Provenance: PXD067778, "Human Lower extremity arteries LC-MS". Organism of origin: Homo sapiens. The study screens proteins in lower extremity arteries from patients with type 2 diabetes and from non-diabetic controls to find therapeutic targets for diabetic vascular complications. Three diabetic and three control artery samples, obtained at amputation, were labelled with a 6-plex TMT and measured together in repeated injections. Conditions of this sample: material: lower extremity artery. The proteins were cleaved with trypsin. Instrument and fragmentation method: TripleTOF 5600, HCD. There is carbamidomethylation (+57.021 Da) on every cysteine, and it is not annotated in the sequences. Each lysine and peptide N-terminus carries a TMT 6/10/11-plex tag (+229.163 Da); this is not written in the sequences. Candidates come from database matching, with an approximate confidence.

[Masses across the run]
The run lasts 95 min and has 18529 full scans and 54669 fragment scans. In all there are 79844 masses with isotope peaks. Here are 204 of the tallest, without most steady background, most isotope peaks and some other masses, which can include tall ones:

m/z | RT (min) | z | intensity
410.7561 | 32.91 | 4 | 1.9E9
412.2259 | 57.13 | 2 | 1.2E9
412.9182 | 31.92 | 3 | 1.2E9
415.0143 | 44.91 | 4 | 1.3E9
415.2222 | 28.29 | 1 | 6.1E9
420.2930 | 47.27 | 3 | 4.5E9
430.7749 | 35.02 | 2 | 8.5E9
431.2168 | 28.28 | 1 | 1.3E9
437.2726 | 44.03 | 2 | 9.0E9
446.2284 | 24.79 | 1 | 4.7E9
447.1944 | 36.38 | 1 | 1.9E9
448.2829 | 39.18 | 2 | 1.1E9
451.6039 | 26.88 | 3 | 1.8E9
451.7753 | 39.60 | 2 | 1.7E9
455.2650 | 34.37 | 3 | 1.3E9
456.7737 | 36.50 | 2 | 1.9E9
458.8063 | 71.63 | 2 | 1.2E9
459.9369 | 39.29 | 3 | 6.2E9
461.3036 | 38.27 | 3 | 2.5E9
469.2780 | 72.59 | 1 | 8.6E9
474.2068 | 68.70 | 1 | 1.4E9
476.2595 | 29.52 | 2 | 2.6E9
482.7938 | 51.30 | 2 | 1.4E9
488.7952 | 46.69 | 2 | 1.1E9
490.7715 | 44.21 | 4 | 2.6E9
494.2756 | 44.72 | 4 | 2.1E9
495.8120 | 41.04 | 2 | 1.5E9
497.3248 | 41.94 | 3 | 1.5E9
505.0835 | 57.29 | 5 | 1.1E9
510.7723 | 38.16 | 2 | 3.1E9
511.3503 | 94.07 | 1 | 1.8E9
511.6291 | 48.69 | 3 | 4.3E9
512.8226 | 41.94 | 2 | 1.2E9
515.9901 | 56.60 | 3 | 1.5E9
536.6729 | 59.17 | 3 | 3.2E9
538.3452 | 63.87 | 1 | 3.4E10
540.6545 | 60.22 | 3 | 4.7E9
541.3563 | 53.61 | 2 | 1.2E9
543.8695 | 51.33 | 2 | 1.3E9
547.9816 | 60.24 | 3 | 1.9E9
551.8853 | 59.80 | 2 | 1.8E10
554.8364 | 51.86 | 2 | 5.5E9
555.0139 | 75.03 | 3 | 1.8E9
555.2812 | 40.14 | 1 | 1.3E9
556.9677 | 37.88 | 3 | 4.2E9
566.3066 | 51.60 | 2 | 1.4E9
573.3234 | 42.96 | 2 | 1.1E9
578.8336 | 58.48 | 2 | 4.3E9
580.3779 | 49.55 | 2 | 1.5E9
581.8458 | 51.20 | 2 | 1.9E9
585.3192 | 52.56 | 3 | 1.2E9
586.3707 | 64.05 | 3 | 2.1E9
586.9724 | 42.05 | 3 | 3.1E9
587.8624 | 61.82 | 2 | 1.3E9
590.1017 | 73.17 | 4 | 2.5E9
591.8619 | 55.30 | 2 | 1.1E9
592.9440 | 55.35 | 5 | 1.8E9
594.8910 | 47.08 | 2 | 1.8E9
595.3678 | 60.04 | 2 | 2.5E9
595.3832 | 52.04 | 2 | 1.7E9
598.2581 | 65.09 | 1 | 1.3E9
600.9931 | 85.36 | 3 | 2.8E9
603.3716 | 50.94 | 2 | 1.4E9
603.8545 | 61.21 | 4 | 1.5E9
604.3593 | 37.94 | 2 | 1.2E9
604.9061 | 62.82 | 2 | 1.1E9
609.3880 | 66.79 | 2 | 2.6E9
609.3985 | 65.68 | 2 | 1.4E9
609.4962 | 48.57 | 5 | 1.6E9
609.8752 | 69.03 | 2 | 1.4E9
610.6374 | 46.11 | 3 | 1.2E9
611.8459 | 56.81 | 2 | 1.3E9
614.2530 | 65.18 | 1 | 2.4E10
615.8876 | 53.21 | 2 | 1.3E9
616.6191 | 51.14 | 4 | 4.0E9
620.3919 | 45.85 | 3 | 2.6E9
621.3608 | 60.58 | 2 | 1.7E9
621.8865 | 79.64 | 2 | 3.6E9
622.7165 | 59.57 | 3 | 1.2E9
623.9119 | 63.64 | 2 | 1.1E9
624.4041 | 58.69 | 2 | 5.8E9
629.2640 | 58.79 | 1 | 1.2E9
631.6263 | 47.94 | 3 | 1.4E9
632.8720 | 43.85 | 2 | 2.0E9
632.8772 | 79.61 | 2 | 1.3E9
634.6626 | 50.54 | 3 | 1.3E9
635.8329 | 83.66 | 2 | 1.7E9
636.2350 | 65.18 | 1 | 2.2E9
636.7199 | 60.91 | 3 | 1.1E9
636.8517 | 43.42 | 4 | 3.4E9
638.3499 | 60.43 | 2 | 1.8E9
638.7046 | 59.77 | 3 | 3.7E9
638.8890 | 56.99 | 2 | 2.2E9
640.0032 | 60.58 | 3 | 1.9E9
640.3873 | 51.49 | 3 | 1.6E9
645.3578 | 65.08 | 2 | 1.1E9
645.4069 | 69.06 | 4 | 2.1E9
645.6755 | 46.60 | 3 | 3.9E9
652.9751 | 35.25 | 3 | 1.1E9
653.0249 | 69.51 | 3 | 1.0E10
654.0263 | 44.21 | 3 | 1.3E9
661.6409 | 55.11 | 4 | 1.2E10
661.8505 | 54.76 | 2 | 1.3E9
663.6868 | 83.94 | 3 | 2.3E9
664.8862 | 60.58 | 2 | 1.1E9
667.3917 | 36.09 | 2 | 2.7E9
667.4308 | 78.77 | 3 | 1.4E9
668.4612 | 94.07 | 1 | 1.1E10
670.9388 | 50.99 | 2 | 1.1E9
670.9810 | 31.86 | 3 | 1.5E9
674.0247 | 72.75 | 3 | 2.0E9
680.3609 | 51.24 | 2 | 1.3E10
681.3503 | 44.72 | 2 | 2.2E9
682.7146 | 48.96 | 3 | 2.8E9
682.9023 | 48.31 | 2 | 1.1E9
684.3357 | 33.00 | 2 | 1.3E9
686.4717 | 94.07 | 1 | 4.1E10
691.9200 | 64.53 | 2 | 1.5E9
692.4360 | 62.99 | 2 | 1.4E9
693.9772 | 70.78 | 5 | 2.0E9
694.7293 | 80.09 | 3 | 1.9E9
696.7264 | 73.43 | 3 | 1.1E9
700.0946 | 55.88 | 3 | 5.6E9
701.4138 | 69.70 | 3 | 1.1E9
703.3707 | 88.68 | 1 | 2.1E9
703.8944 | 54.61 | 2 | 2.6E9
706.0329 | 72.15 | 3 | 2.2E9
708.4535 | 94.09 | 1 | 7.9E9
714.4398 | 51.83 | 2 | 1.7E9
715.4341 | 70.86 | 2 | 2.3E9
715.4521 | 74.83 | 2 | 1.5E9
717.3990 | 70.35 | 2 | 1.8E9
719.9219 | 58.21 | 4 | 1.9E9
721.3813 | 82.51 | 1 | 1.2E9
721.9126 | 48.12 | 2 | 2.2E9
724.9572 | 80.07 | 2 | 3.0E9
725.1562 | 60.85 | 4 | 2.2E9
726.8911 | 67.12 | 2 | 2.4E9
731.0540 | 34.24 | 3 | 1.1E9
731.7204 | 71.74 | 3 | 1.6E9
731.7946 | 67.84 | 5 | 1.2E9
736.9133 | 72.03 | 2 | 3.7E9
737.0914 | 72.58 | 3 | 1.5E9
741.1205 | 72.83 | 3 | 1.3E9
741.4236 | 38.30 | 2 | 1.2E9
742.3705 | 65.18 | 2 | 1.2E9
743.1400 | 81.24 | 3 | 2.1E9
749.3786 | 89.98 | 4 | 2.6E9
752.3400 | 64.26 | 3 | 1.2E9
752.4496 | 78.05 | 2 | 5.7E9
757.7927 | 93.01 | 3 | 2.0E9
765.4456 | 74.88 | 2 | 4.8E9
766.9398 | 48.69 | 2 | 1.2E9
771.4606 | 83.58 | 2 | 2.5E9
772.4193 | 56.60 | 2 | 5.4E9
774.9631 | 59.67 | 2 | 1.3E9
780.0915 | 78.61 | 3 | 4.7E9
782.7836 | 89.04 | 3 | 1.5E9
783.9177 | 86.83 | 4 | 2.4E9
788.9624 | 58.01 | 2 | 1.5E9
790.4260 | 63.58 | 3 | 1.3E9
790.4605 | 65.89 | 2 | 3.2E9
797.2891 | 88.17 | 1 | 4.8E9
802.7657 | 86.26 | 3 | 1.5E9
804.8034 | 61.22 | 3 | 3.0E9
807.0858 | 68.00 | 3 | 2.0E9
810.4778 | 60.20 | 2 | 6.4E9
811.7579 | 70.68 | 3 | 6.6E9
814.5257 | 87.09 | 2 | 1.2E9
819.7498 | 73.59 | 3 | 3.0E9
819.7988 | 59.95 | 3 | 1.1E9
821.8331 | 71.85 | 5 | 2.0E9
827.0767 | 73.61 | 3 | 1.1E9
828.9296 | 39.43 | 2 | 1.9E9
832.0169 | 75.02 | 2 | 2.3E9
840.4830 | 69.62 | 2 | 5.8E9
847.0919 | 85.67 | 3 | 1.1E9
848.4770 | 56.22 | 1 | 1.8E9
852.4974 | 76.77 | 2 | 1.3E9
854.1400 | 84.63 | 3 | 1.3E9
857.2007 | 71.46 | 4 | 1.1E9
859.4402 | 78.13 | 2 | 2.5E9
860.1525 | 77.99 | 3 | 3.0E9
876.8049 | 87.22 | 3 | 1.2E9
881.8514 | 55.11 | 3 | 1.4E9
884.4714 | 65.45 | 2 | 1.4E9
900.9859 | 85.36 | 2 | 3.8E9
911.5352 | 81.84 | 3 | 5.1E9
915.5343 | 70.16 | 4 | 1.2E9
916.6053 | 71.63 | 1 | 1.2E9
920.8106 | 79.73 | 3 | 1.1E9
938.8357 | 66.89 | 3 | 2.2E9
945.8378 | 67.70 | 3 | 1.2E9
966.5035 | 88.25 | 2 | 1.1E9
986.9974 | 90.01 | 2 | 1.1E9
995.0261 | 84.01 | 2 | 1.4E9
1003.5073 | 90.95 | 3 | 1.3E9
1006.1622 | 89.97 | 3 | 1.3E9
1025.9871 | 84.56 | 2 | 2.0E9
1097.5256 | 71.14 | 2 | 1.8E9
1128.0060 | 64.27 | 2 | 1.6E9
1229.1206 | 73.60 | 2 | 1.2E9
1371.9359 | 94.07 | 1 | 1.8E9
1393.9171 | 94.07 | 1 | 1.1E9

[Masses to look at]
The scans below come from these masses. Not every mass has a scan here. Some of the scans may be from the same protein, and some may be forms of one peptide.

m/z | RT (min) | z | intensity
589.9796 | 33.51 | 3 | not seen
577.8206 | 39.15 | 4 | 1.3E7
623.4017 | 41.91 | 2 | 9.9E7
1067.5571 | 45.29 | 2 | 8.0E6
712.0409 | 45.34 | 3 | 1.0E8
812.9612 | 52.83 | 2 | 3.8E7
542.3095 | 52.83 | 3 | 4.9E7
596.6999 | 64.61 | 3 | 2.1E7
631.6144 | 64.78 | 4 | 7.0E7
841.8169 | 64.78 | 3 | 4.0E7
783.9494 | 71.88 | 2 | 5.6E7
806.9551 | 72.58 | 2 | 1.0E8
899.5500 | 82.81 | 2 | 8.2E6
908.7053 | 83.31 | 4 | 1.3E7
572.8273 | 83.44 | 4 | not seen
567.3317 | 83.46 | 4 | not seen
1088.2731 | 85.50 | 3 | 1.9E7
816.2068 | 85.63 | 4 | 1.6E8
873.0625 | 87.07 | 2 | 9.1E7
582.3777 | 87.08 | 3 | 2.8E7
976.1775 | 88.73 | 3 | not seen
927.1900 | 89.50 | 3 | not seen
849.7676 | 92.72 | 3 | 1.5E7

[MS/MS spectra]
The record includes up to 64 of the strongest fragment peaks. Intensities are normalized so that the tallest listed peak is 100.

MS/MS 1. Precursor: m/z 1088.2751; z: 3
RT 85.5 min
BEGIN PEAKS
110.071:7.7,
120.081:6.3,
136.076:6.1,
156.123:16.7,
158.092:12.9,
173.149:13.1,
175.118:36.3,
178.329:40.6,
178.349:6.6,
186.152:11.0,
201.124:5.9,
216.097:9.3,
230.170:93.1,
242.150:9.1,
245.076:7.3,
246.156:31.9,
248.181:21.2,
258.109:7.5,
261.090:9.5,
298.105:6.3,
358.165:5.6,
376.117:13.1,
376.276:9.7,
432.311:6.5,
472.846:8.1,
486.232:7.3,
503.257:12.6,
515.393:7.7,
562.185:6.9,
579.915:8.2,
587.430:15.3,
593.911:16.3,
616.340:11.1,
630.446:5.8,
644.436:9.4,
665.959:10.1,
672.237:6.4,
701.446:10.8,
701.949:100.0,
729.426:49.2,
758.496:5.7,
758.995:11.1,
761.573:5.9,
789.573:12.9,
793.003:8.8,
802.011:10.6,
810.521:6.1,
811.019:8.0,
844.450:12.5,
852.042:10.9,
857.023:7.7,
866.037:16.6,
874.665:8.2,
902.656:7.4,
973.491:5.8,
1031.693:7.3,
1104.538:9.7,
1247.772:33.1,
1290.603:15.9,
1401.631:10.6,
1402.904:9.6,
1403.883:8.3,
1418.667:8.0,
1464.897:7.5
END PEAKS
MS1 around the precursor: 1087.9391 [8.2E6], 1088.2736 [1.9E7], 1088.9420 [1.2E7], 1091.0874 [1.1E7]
Potential peptides:
#1 KKLETDISQIQGEMEDIIQEAR with an M+1 precursor	0.99
From: Myosin-1 (MYH1, P12882)
Annotation: 158.092 (y1-NH3) | 175.118 (y1) | 201.124 (int. IS) | 216.097 (int. SQ) | 230.170 (tag ion) | 242.150 (int. QI) | 245.076 (int. ED) | 246.156 (y2) | 258.109 (int. QE) | 261.090 (int. EM) | 376.117 (int. MED) | 472.846 (b2^2) | 486.232 (y4-NH3) | 503.257 (y4) | 587.430 (b1) | 593.911 (b4^2) | 616.340 (y5) | 644.436 (b5^2) | 701.446 (int. KLET) | 701.949 (b6^2) | 729.426 (y6) | 758.496 (b7^2) | 758.995 (b7^2+i) | 793.003 (b8-H2O^2) | 802.011 (b8^2) | 844.450 (y7) | 857.023 (b9-H2O^2) | 866.037 (b9^2) | 973.491 (y8) | 1104.538 (y9) | 1290.603 (y11) | 1401.631 (y12-NH3) | 1402.904 (b6) | 1418.667 (y12)

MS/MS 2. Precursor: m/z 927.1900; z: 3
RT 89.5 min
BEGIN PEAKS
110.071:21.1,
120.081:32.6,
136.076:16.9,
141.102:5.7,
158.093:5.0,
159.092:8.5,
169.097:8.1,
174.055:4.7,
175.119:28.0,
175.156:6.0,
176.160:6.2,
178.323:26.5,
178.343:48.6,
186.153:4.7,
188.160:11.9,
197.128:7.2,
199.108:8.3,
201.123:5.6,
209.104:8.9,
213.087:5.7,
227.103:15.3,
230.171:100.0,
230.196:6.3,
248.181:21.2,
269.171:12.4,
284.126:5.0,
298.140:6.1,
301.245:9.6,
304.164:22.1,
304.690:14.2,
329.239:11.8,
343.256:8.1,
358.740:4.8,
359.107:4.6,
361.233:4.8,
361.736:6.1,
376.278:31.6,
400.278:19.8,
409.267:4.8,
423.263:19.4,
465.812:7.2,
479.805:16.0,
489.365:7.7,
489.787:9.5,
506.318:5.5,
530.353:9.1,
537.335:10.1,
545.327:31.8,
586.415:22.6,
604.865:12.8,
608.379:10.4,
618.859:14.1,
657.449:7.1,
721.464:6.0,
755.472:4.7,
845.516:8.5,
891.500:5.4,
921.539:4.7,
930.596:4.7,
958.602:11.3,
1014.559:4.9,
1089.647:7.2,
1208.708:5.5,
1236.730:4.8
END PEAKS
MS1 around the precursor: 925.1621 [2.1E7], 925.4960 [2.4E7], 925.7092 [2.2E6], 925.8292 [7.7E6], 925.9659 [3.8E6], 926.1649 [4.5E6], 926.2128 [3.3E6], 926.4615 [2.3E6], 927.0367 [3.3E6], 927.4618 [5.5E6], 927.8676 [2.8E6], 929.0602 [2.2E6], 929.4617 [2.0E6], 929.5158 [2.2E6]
Potential peptides:
#1 VAHALAEGLGVIACIGEKLDER	0.90
From: Triosephosphate isomerase (TPI1, P60174)
Annotation: 110.071 (imm H) | 158.093 (y1-NH3) | 175.119 (y1) | 230.171 (tag ion) | 269.171 (b3^2) | 301.245 (a1) | 304.164 (y2) | 304.690 (b4^2) | 329.239 (b1) | 361.233 (b5^2) | 400.278 (b2) | 489.787 (b8^2) | 537.335 (b3) | 608.379 (b4) | 721.464 (b5) | 921.539 (b7)

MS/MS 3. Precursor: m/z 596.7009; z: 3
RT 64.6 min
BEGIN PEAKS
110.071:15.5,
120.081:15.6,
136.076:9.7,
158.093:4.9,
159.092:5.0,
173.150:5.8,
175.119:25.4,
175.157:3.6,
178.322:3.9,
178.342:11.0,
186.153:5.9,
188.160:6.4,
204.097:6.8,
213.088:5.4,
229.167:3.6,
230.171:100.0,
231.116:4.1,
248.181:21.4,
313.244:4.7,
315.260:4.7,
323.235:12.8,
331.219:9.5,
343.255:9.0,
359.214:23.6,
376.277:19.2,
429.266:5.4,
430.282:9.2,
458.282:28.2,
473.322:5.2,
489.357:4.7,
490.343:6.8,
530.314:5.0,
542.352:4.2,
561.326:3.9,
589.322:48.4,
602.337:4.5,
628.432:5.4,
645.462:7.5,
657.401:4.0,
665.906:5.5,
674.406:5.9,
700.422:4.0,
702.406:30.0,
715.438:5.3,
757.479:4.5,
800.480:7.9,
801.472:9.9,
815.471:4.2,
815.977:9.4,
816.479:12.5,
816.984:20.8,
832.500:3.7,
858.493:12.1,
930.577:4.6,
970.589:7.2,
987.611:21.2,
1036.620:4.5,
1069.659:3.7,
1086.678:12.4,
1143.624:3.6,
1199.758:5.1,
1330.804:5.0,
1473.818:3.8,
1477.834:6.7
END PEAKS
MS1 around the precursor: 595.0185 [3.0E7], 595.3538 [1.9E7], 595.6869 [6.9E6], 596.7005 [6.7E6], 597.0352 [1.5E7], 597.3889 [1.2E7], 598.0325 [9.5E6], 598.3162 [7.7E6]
Potential peptides:
#1 EVMLVGIGDKIR	0.99
From: ATP synthase F(1) complex subunit gamma, mitochondrial (ATP5F1C, P36542)
Annotation: 158.093 (y1-NH3) | 175.119 (y1) | 230.171 (tag ion) | 231.116 (int. VM) | 323.235 (y3^2) | 331.219 (a1) | 359.214 (b1) | 430.282 (a2) | 458.282 (b2) | 530.314 (int. GDK) | 561.326 (a3) | 589.322 (b3) | 628.432 (y3-NH3) | 645.462 (y3) | 657.401 (y10-NH3^2) | 665.906 (y10^2) | 674.406 (a4) | 702.406 (b4) | 715.438 (y11^2) | 800.480 (y5-NH3) | 801.472 (b5) | 858.493 (b6) | 930.577 (y6) | 970.589 (y7-NH3) | 987.611 (y7) | 1069.659 (y8-NH3) | 1086.678 (y8) | 1143.624 (b9) | 1199.758 (y9) | 1330.804 (y10)

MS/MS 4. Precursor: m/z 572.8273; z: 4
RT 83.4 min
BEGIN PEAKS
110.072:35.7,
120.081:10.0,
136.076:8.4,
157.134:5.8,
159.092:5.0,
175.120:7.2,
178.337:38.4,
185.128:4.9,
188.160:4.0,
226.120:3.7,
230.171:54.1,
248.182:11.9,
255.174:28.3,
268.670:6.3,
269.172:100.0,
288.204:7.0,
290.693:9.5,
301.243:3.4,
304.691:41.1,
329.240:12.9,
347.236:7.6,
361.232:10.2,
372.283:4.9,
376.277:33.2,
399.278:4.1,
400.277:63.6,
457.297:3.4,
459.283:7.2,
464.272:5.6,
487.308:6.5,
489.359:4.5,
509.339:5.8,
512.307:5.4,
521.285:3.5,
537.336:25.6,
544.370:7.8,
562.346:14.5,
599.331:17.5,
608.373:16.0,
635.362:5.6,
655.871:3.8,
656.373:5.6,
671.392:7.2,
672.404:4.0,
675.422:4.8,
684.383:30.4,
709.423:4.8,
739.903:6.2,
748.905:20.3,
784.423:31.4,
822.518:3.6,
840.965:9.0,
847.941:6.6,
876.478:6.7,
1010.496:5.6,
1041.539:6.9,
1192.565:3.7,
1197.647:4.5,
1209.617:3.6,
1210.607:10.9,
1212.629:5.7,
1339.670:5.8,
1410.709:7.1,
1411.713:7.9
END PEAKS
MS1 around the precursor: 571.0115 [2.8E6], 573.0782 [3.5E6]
Potential peptides: no confident match

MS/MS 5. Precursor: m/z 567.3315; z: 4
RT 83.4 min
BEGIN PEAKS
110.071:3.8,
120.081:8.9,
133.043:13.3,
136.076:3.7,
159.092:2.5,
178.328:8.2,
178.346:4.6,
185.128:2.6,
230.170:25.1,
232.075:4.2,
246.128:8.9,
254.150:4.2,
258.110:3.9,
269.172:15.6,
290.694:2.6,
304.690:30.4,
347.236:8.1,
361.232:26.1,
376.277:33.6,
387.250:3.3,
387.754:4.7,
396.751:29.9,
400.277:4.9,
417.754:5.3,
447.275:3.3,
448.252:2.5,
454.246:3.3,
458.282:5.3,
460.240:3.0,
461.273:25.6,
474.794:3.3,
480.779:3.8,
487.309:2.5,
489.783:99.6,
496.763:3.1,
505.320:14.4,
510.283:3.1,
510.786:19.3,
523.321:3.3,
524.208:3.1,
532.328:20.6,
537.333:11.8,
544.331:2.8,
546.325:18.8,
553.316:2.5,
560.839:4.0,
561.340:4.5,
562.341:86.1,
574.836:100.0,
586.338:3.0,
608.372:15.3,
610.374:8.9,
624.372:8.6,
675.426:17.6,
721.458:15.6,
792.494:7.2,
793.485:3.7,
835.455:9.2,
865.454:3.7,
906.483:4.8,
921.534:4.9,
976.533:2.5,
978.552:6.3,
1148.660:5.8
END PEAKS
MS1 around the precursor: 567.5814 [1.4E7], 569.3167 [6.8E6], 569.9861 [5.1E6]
Against scan 2, the neutral mass is about 513.25 Da lighter. Shared peaks include that scan's b3, b3^2, b4, b4^2, b5, b5^2, b7 and b8^2.
Potential peptides:
#1 VAHALAEGLGVIACIGEK	0.99
From: Triosephosphate isomerase (TPI1, P60174)
Annotation: 110.071 (imm H) | 133.043 (imm C(cam)) | 185.128 (int. AL) | 230.170 (tag ion) | 232.075 (int. AC) | 258.110 (int. AEG) | 269.172 (b3^2) | 304.690 (b4^2) | 361.232 (b5^2) | 376.277 (y1) | 396.751 (b6^2) | 400.277 (b2) | 461.273 (b7^2) | 480.779 (b8-H2O^2) | 487.309 (y2-H2O) | 489.783 (b8^2) | 505.320 (y2) | 537.333 (b3) | 544.331 (y3-H2O) | 546.325 (b9^2) | 562.341 (y3) | 574.836 (b10^2) | 608.372 (b4) | 624.372 (b11^2) | 675.426 (y4) | 721.458 (b5) | 792.494 (b6) | 835.455 (y5) | 921.534 (b7) | 978.552 (b8) | 1148.660 (b10)

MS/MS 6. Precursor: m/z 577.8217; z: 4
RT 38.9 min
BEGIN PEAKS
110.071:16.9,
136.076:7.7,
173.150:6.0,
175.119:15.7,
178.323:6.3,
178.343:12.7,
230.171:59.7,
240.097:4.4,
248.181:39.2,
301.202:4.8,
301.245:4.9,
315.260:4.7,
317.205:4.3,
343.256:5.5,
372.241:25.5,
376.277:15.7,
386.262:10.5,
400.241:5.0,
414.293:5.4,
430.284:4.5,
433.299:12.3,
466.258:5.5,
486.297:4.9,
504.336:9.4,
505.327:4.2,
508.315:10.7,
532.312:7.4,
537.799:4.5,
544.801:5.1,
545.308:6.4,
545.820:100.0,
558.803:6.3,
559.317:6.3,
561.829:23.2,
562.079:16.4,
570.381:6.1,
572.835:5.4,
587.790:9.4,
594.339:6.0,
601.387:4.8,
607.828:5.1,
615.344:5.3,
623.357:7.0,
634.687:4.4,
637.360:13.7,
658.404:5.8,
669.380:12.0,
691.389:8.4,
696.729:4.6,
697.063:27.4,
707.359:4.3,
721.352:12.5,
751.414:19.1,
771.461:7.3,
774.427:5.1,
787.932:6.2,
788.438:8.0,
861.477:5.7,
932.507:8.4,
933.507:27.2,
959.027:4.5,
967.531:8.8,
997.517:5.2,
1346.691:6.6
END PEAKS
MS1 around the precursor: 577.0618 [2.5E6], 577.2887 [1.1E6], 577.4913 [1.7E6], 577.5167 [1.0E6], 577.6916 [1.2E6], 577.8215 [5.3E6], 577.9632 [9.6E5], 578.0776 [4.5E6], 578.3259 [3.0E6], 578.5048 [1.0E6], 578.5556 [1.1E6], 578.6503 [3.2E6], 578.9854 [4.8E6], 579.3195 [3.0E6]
Potential peptides:
#1 IAEKDEEIDQM[Oxidation]KR	0.90
From: Myosin-1 (MYH1, P12882)
Annotation: 175.119 (y1) | 230.171 (tag ion) | 315.260 (a1) | 343.256 (b1) | 414.293 (b2) | 508.315 (b5^2) | 561.829 (parent-CH4SO^4) | 562.079 (parent-CH4SO^4+i) | 572.835 (b6^2) | 637.360 (b7^2) | 751.414 (b9^2)

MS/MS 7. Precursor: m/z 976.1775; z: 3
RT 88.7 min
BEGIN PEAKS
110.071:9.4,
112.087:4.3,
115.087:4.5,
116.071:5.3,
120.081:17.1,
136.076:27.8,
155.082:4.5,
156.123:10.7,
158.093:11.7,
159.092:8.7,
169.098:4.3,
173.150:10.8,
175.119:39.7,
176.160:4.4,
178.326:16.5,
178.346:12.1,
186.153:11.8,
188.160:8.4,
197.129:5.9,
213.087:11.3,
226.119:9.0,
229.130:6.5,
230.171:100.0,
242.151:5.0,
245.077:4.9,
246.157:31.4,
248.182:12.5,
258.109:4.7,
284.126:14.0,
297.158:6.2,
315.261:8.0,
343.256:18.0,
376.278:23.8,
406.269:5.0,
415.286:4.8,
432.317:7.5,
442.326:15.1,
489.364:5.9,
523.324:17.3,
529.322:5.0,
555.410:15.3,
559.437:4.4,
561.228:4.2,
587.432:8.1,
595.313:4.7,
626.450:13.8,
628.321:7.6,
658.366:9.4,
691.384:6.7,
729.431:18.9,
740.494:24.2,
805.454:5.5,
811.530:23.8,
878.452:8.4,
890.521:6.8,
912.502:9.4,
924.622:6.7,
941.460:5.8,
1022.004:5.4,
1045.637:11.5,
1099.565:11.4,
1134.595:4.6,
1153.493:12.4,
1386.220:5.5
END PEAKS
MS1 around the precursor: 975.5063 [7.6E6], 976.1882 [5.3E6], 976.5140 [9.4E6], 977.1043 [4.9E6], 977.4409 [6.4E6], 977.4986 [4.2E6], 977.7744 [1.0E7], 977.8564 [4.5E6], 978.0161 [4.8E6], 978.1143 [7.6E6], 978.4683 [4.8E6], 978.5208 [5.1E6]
Potential peptides:
#1 KLETDISQIQGEMEDIIQEAR plus a sodium ion in place of a proton (+21.982 Da), site not determined	0.40
#2 anything else	0.60
From: Myosin-1 (MYH1, P12882), if the peptide is right
Annotation: 112.087 (imm R-NH3) | 158.093 (y1-NH3) | 175.119 (y1) | 229.130 (y2-NH3) | 230.171 (tag ion) | 246.157 (y2) | 415.286 (b3^2) | 523.324 (b5^2) | 559.437 (a1) | 587.432 (b1) | 729.431 (y6) | 941.460 (y16^2) | 1045.637 (b5) | 1099.565 (b15^2)

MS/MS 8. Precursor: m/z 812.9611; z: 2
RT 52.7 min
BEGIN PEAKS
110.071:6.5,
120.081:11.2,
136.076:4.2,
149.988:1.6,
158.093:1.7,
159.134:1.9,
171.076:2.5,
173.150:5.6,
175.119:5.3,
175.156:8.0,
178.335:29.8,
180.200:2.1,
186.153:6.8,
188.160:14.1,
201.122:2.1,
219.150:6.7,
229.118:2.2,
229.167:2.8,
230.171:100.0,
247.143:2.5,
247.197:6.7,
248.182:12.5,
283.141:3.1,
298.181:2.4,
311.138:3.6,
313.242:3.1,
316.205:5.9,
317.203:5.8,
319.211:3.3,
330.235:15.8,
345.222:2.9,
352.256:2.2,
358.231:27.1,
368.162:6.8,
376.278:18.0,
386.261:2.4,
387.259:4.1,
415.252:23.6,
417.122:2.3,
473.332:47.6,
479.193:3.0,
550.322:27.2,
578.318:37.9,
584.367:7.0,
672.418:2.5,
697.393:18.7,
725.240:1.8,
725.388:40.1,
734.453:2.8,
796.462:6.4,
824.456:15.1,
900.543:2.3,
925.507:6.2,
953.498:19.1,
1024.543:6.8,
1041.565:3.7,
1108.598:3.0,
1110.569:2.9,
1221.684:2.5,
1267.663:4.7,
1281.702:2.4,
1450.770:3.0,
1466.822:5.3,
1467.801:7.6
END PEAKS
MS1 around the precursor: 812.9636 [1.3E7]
Potential peptides:
#1 QGYFVEAQPK	0.99
From: Serum amyloid P-component (APCS, P02743)
Annotation: 120.081 (imm F) | 136.076 (imm Y) | 229.118 (int. VE) | 230.171 (tag ion) | 330.235 (a1) | 358.231 (b1) | 368.162 (int. GYF) | 376.278 (y1) | 387.259 (a2) | 415.252 (b2) | 473.332 (y2) | 550.322 (a3) | 578.318 (b3) | 584.367 (y3-NH3) | 697.393 (a4) | 725.388 (b4) | 796.462 (a5) | 824.456 (b5) | 900.543 (y6) | 925.507 (a6) | 953.498 (b6) | 1024.543 (b7)

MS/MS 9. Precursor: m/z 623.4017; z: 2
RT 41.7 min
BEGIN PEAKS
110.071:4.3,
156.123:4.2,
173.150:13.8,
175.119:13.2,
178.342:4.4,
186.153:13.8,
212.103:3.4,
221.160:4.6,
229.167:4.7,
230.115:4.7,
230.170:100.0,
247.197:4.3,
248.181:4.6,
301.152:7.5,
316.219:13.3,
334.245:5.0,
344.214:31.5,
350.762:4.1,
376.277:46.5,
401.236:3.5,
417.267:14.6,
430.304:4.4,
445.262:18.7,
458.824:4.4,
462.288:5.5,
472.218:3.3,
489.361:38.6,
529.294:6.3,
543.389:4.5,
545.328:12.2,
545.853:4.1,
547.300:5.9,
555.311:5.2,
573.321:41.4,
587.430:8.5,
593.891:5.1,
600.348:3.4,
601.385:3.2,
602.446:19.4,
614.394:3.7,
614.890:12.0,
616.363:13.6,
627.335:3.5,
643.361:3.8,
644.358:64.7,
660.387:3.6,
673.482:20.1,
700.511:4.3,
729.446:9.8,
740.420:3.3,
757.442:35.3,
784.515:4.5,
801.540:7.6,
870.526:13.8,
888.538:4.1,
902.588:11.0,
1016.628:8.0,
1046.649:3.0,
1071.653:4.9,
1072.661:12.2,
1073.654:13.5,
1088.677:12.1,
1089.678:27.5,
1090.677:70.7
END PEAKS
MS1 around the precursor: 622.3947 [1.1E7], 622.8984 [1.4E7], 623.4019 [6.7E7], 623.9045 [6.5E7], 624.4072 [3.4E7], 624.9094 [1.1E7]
Potential peptides:
#1 NTQAILK	0.99
From: Myosin-1 (MYH1, P12882)
Annotation: 212.103 (int. TQ-H2O) | 230.115 (int. TQ) | 230.170 (tag ion) | 301.152 (int. TQA) | 316.219 (a1) | 344.214 (b1) | 376.277 (y1) | 417.267 (a2) | 445.262 (b2) | 489.361 (y2) | 545.328 (a3) | 555.311 (b3-H2O) | 573.321 (b3) | 602.446 (y3) | 614.394 (parent-H2O^2) | 614.890 (parent-NH3^2) | 616.363 (a4) | 627.335 (b4-NH3) | 644.358 (b4) | 673.482 (y4) | 729.446 (a5) | 740.420 (b5-NH3) | 757.442 (b5) | 784.515 (y5-NH3) | 801.540 (y5) | 870.526 (b6) | 902.588 (y6)

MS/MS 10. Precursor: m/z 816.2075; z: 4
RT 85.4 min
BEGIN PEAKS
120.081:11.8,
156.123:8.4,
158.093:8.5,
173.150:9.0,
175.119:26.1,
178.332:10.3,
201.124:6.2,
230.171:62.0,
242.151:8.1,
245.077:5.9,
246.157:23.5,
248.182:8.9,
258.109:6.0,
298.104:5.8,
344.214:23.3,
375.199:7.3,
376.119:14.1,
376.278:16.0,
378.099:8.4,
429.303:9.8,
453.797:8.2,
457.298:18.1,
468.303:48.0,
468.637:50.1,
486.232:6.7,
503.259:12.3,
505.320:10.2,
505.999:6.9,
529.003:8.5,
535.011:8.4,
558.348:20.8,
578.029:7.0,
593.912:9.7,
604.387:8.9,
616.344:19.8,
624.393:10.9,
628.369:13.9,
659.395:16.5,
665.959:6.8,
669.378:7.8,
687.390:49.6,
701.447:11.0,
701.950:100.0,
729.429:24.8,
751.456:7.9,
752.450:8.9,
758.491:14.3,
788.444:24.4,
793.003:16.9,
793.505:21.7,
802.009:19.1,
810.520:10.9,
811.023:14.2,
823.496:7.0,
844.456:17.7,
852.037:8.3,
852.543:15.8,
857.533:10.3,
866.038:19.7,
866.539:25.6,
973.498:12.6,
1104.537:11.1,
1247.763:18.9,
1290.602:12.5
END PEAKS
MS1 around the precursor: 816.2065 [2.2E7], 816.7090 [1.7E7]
Potential peptides:
#1 KKLETDISQIQGEMEDIIQEAR	0.99
From: Myosin-1 (MYH1, P12882)
Annotation: 158.093 (y1-NH3) | 175.119 (y1) | 201.124 (int. IS) | 230.171 (tag ion) | 242.151 (int. QI) | 245.077 (int. ED) | 246.157 (y2) | 258.109 (int. QE) | 375.199 (y3) | 376.119 (int. MED) | 468.303 (b6^3) | 468.637 (b6^3+i) | 486.232 (y4-NH3) | 503.259 (y4) | 505.999 (b7^3) | 535.011 (b8^3) | 593.912 (b4^2) | 616.344 (y5) | 701.447 (int. KLET) | 701.950 (b6^2) | 729.429 (y6) | 758.491 (b7^2) | 793.003 (b8-H2O^2) | 793.505 (b8-H2O^2+i) | 802.009 (b8^2) | 844.456 (y7) | 866.038 (b9^2) | 866.539 (b9^2+i) | 973.498 (y8) | 1104.537 (y9) | 1290.602 (y11)

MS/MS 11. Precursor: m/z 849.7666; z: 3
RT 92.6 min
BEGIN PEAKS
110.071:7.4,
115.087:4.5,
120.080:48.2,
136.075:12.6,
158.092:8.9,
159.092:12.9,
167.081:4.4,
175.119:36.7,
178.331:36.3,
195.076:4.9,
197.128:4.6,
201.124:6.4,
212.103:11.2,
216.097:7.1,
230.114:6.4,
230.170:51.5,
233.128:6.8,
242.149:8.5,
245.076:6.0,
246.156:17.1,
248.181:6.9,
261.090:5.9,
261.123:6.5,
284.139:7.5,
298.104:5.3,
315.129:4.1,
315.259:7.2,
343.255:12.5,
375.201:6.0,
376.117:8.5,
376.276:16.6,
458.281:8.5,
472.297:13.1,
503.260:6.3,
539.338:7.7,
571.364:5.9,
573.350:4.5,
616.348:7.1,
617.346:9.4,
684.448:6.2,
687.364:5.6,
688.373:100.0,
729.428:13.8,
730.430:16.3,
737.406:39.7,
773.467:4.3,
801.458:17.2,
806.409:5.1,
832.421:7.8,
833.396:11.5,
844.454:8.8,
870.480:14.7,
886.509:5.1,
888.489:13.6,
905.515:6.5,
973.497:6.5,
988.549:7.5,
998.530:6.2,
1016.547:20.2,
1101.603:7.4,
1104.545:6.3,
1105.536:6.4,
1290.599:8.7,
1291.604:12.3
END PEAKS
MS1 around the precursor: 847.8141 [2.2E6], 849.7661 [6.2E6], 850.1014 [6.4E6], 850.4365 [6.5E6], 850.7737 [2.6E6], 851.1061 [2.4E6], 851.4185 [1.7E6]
Compared with scan 10, this peptide measures about 714.52 Da lighter. The peaks in common include scan 10's y3, y4, y5, y6, y7, y8, y9 and y11.
Potential peptides:
#1 LETDISQIQGEMEDIIQEAR	0.99
From: Myosin-1 (MYH1, P12882)
Annotation: 158.092 (y1-NH3) | 175.119 (y1) | 201.124 (int. IS) | 216.097 (int. SQ) | 230.170 (tag ion) | 242.149 (int. QI) | 245.076 (int. ED) | 246.156 (y2) | 261.090 (int. EM) | 315.129 (int. QGE) | 315.259 (a1) | 343.255 (b1) | 375.201 (y3) | 376.117 (int. MED) | 472.297 (b2) | 503.260 (y4) | 573.350 (b3) | 616.348 (y5) | 688.373 (b4) | 729.428 (y6) | 773.467 (a5) | 801.458 (b5) | 844.454 (y7) | 870.480 (b6-H2O) | 888.489 (b6) | 973.497 (y8) | 988.549 (a7) | 998.530 (b7-H2O) | 1016.547 (b7) | 1104.545 (y9) | 1290.599 (y11) | 1291.604 (y11+i)

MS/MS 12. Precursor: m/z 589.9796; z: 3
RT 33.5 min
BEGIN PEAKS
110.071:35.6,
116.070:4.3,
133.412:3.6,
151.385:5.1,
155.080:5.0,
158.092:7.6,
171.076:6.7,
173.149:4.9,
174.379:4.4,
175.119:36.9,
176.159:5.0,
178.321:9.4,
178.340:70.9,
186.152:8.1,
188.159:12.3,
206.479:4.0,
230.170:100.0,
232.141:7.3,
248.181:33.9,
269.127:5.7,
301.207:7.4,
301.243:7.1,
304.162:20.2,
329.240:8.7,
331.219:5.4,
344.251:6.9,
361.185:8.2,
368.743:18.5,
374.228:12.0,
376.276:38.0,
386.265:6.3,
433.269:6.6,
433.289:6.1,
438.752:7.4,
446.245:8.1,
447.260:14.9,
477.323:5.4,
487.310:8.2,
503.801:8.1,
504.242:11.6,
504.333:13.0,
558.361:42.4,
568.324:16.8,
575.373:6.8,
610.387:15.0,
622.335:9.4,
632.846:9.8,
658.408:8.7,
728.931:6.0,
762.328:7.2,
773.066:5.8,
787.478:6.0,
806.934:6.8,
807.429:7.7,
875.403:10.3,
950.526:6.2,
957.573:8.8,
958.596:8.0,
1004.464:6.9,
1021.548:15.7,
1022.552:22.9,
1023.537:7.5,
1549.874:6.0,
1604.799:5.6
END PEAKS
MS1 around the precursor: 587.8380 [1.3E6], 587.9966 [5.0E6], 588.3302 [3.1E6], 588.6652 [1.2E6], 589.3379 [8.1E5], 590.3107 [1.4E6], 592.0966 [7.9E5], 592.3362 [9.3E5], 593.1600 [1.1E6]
Potential peptides:
#1 RIQHELEEAEER	0.99
From: Myosin-1 (MYH1, P12882)
Annotation: 110.071 (imm H) | 158.092 (y1-NH3) | 175.119 (y1) | 230.170 (tag ion) | 304.162 (y2) | 374.228 (b4-NH3^2) | 386.265 (b1) | 438.752 (b5-NH3^2) | 447.260 (b5^2) | 503.801 (b6^2) | 504.242 (y4) | 568.324 (b7^2) | 610.387 (b3-NH3) | 632.846 (b8^2) | 762.328 (y6) | 875.403 (y7) | 1004.464 (y8)

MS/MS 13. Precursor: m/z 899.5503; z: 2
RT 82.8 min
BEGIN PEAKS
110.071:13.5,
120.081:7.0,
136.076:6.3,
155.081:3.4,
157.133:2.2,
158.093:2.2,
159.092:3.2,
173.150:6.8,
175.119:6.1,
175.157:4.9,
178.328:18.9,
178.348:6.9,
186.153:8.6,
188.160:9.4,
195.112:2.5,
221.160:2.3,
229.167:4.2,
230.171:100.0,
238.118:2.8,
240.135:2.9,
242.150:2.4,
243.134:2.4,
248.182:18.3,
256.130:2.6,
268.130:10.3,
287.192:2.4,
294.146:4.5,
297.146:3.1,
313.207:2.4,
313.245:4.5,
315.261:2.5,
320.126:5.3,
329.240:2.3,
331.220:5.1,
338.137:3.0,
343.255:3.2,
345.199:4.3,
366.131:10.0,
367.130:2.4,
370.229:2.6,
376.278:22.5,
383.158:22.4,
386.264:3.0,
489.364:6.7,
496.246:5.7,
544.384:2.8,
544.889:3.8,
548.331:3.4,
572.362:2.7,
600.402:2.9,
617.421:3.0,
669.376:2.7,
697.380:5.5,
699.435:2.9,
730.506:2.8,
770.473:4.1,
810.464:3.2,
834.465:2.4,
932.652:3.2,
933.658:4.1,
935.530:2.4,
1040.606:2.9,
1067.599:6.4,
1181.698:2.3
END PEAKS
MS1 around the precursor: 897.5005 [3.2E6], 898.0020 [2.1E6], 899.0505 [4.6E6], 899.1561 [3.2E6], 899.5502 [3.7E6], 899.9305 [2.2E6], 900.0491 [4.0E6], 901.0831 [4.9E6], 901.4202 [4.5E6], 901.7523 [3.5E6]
Potential peptides:
#1 VLGNM[Oxidation]VHAIQIK with an M+1 precursor	0.60
#2 anything else	0.40
From: Neurofibromin (NF1, P21359), if the peptide is right
Annotation: 110.071 (imm H) | 230.171 (tag ion) | 329.240 (b1) | 376.278 (y1) | 489.364 (y2) | 617.421 (y3) | 730.506 (y4) | 1067.599 (b8)

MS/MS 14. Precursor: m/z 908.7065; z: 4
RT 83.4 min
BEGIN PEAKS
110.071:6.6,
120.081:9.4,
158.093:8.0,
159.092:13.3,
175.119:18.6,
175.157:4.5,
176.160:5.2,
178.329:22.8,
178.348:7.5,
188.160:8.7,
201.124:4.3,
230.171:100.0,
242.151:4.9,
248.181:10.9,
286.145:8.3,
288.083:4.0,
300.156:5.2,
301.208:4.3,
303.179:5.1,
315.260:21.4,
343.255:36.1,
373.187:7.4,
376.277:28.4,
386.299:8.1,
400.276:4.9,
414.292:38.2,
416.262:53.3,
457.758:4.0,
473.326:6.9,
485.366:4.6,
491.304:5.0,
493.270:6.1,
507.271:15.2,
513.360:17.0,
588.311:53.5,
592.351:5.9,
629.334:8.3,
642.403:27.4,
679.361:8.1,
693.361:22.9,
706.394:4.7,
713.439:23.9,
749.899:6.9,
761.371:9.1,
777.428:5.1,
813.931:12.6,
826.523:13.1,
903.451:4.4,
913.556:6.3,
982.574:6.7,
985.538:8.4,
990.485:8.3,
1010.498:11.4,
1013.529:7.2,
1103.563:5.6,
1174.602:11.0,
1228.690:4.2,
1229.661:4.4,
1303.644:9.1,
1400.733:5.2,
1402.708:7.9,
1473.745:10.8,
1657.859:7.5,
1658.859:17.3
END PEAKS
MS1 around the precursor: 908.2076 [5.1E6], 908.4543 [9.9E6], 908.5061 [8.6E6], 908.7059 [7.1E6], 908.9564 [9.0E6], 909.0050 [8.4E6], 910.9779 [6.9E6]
Potential peptides: unidentified

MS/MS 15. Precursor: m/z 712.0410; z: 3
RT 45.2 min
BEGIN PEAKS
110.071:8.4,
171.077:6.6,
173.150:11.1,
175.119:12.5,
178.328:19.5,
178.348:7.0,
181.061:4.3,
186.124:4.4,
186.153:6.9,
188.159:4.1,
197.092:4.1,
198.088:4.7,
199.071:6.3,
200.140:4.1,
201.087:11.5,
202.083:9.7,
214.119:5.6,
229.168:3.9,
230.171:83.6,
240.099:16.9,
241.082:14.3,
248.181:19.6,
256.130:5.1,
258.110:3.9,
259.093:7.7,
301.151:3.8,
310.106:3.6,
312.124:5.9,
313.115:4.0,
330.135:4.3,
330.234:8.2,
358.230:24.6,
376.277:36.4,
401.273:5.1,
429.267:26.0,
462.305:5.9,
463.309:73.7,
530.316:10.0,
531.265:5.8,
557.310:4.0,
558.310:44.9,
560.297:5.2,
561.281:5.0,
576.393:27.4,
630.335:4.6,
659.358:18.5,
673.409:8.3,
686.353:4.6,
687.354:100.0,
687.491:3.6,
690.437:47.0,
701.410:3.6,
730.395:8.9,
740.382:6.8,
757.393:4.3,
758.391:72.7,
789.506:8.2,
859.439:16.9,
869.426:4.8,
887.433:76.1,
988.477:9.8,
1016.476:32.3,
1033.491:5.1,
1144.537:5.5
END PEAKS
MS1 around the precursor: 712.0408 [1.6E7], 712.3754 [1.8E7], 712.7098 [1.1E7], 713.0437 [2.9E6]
Potential peptides:
#1 QAEEAEEQSNVNLSK	0.99
From: Myosin-1 (MYH1, P12882)
Annotation: 186.124 (int. NV-CO) | 201.087 (int. AE) | 202.083 (int. SN) | 214.119 (int. NV) | 230.171 (tag ion) | 240.099 (int. EQ-H2O) | 241.082 (int. EE-H2O) | 258.110 (int. EQ) | 259.093 (int. EE) | 301.151 (int. SNV) | 330.234 (a1) | 358.230 (b1) | 376.277 (y1) | 401.273 (a2) | 429.267 (b2) | 463.309 (y2) | 530.316 (a3) | 558.310 (b3) | 576.393 (y3) | 659.358 (a4) | 673.409 (y4-NH3) | 687.354 (b4) | 690.437 (y4) | 730.395 (a5) | 740.382 (b5-H2O) | 758.391 (b5) | 789.506 (y5) | 859.439 (a6) | 869.426 (b6-H2O) | 887.433 (b6) | 988.477 (a7) | 1016.476 (b7) | 1144.537 (b8)

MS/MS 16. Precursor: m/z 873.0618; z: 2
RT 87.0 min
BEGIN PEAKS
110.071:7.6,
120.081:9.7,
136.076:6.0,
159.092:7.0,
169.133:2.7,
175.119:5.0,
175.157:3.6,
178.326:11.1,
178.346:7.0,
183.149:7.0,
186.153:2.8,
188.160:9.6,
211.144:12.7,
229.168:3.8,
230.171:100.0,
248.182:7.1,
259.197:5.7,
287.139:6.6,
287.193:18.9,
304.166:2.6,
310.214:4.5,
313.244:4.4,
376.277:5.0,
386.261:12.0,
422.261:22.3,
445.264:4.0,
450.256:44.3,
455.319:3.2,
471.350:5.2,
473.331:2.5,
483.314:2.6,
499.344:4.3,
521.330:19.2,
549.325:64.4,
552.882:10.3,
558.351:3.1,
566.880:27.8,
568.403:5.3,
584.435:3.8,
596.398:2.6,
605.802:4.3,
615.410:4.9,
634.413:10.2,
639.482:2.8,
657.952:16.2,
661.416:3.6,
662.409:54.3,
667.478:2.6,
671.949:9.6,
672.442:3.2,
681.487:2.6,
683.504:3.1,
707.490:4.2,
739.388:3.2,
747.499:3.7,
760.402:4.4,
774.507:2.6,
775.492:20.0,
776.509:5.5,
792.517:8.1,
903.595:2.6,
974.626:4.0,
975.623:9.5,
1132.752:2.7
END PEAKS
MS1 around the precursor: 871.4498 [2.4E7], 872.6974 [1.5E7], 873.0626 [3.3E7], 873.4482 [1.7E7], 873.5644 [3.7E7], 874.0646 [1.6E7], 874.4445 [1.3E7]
Potential peptides:
#1 GYVIIKPLVWV	0.99
From: Serum amyloid P-component (APCS, P02743)
Annotation: 136.076 (imm Y) | 159.092 (imm W) | 183.149 (int. PL-CO) | 211.144 (int. PL) | 230.171 (tag ion) | 259.197 (a1) | 287.193 (b1) | 304.166 (y2) | 310.214 (int. PLV) | 422.261 (a2) | 450.256 (b2) | 455.319 (int. KP) | 471.350 (int. IK) | 521.330 (a3) | 549.325 (b3) | 566.880 (b6^2) | 568.403 (int. IKP) | 584.435 (int. IIK) | 615.410 (b7^2) | 634.413 (a4) | 662.409 (b4) | 671.949 (b8^2) | 681.487 (int. IIKP) | 683.504 (int. VIIK) | 747.499 (a5) | 775.492 (b5) | 1132.752 (b6)

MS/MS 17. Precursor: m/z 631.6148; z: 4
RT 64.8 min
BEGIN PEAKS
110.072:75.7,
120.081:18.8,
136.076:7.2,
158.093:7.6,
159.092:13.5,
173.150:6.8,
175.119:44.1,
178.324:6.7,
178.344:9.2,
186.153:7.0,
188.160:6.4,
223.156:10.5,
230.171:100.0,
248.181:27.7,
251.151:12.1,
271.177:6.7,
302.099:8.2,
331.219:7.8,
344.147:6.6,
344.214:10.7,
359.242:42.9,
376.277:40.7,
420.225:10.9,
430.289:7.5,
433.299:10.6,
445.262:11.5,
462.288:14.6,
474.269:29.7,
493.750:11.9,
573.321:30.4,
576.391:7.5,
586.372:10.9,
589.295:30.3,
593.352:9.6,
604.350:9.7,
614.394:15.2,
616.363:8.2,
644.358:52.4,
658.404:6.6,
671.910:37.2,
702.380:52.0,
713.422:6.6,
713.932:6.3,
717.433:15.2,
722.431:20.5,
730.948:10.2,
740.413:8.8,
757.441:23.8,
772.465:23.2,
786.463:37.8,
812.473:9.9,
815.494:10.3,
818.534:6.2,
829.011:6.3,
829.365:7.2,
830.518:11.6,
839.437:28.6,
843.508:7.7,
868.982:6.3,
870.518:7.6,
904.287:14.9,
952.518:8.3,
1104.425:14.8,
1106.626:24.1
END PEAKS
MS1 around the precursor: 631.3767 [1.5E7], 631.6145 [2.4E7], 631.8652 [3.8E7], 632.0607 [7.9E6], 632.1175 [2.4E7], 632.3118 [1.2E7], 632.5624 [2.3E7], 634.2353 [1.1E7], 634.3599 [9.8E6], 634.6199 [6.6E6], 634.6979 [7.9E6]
Compared with scan 9, the neutral mass is about 1277.64 Da heavier. Shared peaks include that scan's b1, b2, b3, b4 and b5.
Potential peptides:
#1 NTQAILKDTQLHLDDALR	0.99
From: Myosin-1 (MYH1, P12882)
Annotation: 110.072 (imm H) | 158.093 (y1-NH3) | 175.119 (y1) | 223.156 (int. LH-CO) | 230.171 (tag ion) | 251.151 (int. LH) | 271.177 (y2-NH3) | 302.099 (int. DDA) | 344.147 (int. LDD) | 344.214 (b1) | 359.242 (y3) | 420.225 (y7^2) | 445.262 (b2) | 474.269 (y4) | 573.321 (b3) | 589.295 (y5) | 614.394 (b7^2) | 616.363 (a4) | 644.358 (b4) | 671.910 (b8^2) | 702.380 (y6) | 713.422 (b9-H2O^2) | 722.431 (b9^2) | 740.413 (b5-NH3) | 757.441 (b5) | 786.463 (b10^2) | 839.437 (y7) | 952.518 (y8)

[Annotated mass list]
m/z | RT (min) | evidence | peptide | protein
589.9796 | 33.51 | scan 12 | RIQHELEEAEER | MYH1
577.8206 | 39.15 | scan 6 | IAEKDEEIDQM[Oxidation]KR | MYH1
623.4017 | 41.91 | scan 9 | NTQAILK | MYH1
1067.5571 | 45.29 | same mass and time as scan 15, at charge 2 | QAEEAEEQSNVNLSK | MYH1
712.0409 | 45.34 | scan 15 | QAEEAEEQSNVNLSK | MYH1
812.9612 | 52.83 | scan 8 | QGYFVEAQPK | APCS
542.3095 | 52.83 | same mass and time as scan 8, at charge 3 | QGYFVEAQPK | APCS
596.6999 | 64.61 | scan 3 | EVMLVGIGDKIR | ATP5F1C
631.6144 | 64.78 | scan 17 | NTQAILKDTQLHLDDALR | MYH1
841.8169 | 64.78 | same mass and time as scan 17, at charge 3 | NTQAILKDTQLHLDDALR | MYH1
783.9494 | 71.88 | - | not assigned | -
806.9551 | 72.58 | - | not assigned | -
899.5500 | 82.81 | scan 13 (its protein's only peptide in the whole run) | VLGNM[Oxidation]VHAIQIK with an M+1 precursor (uncertain) | NF1, if the peptide is right (rests on one peptide)
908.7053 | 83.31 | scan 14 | not assigned | -
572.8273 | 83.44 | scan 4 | not assigned | -
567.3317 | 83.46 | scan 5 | VAHALAEGLGVIACIGEK | TPI1
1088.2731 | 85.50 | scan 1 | KKLETDISQIQGEMEDIIQEAR with an M+1 precursor | MYH1
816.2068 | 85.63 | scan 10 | KKLETDISQIQGEMEDIIQEAR | MYH1
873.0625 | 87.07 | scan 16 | GYVIIKPLVWV | APCS
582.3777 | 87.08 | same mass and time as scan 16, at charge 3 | GYVIIKPLVWV | APCS
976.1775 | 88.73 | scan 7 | KLETDISQIQGEMEDIIQEAR, carrying a sodium ion in place of a proton (+21.982 Da) at an undetermined site (only a guess) | MYH1, if the peptide is right
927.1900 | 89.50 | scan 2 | VAHALAEGLGVIACIGEKLDER | TPI1
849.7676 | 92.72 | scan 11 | LETDISQIQGEMEDIIQEAR | MYH1

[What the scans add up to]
- Scans 1, 6, 9, 10, 11, 12, 15 and 17: 7 peptides of Myosin-1 (MYH1, P12882). These scans cover residues 1580-1592, 1649-1666, 1732-1753, 1885-1899 and 1902-1913 of its 1939 residues. Scan 7 may belong here too.
- Scans 2 and 5: 2 peptides of Triosephosphate isomerase (TPI1, P60174). These scans cover residues 114-135 of its 249 residues.
- Scans 8 and 16: 2 peptides of Serum amyloid P-component (APCS, P02743). These scans cover residues 140-149 and 213-223 of its 223 residues.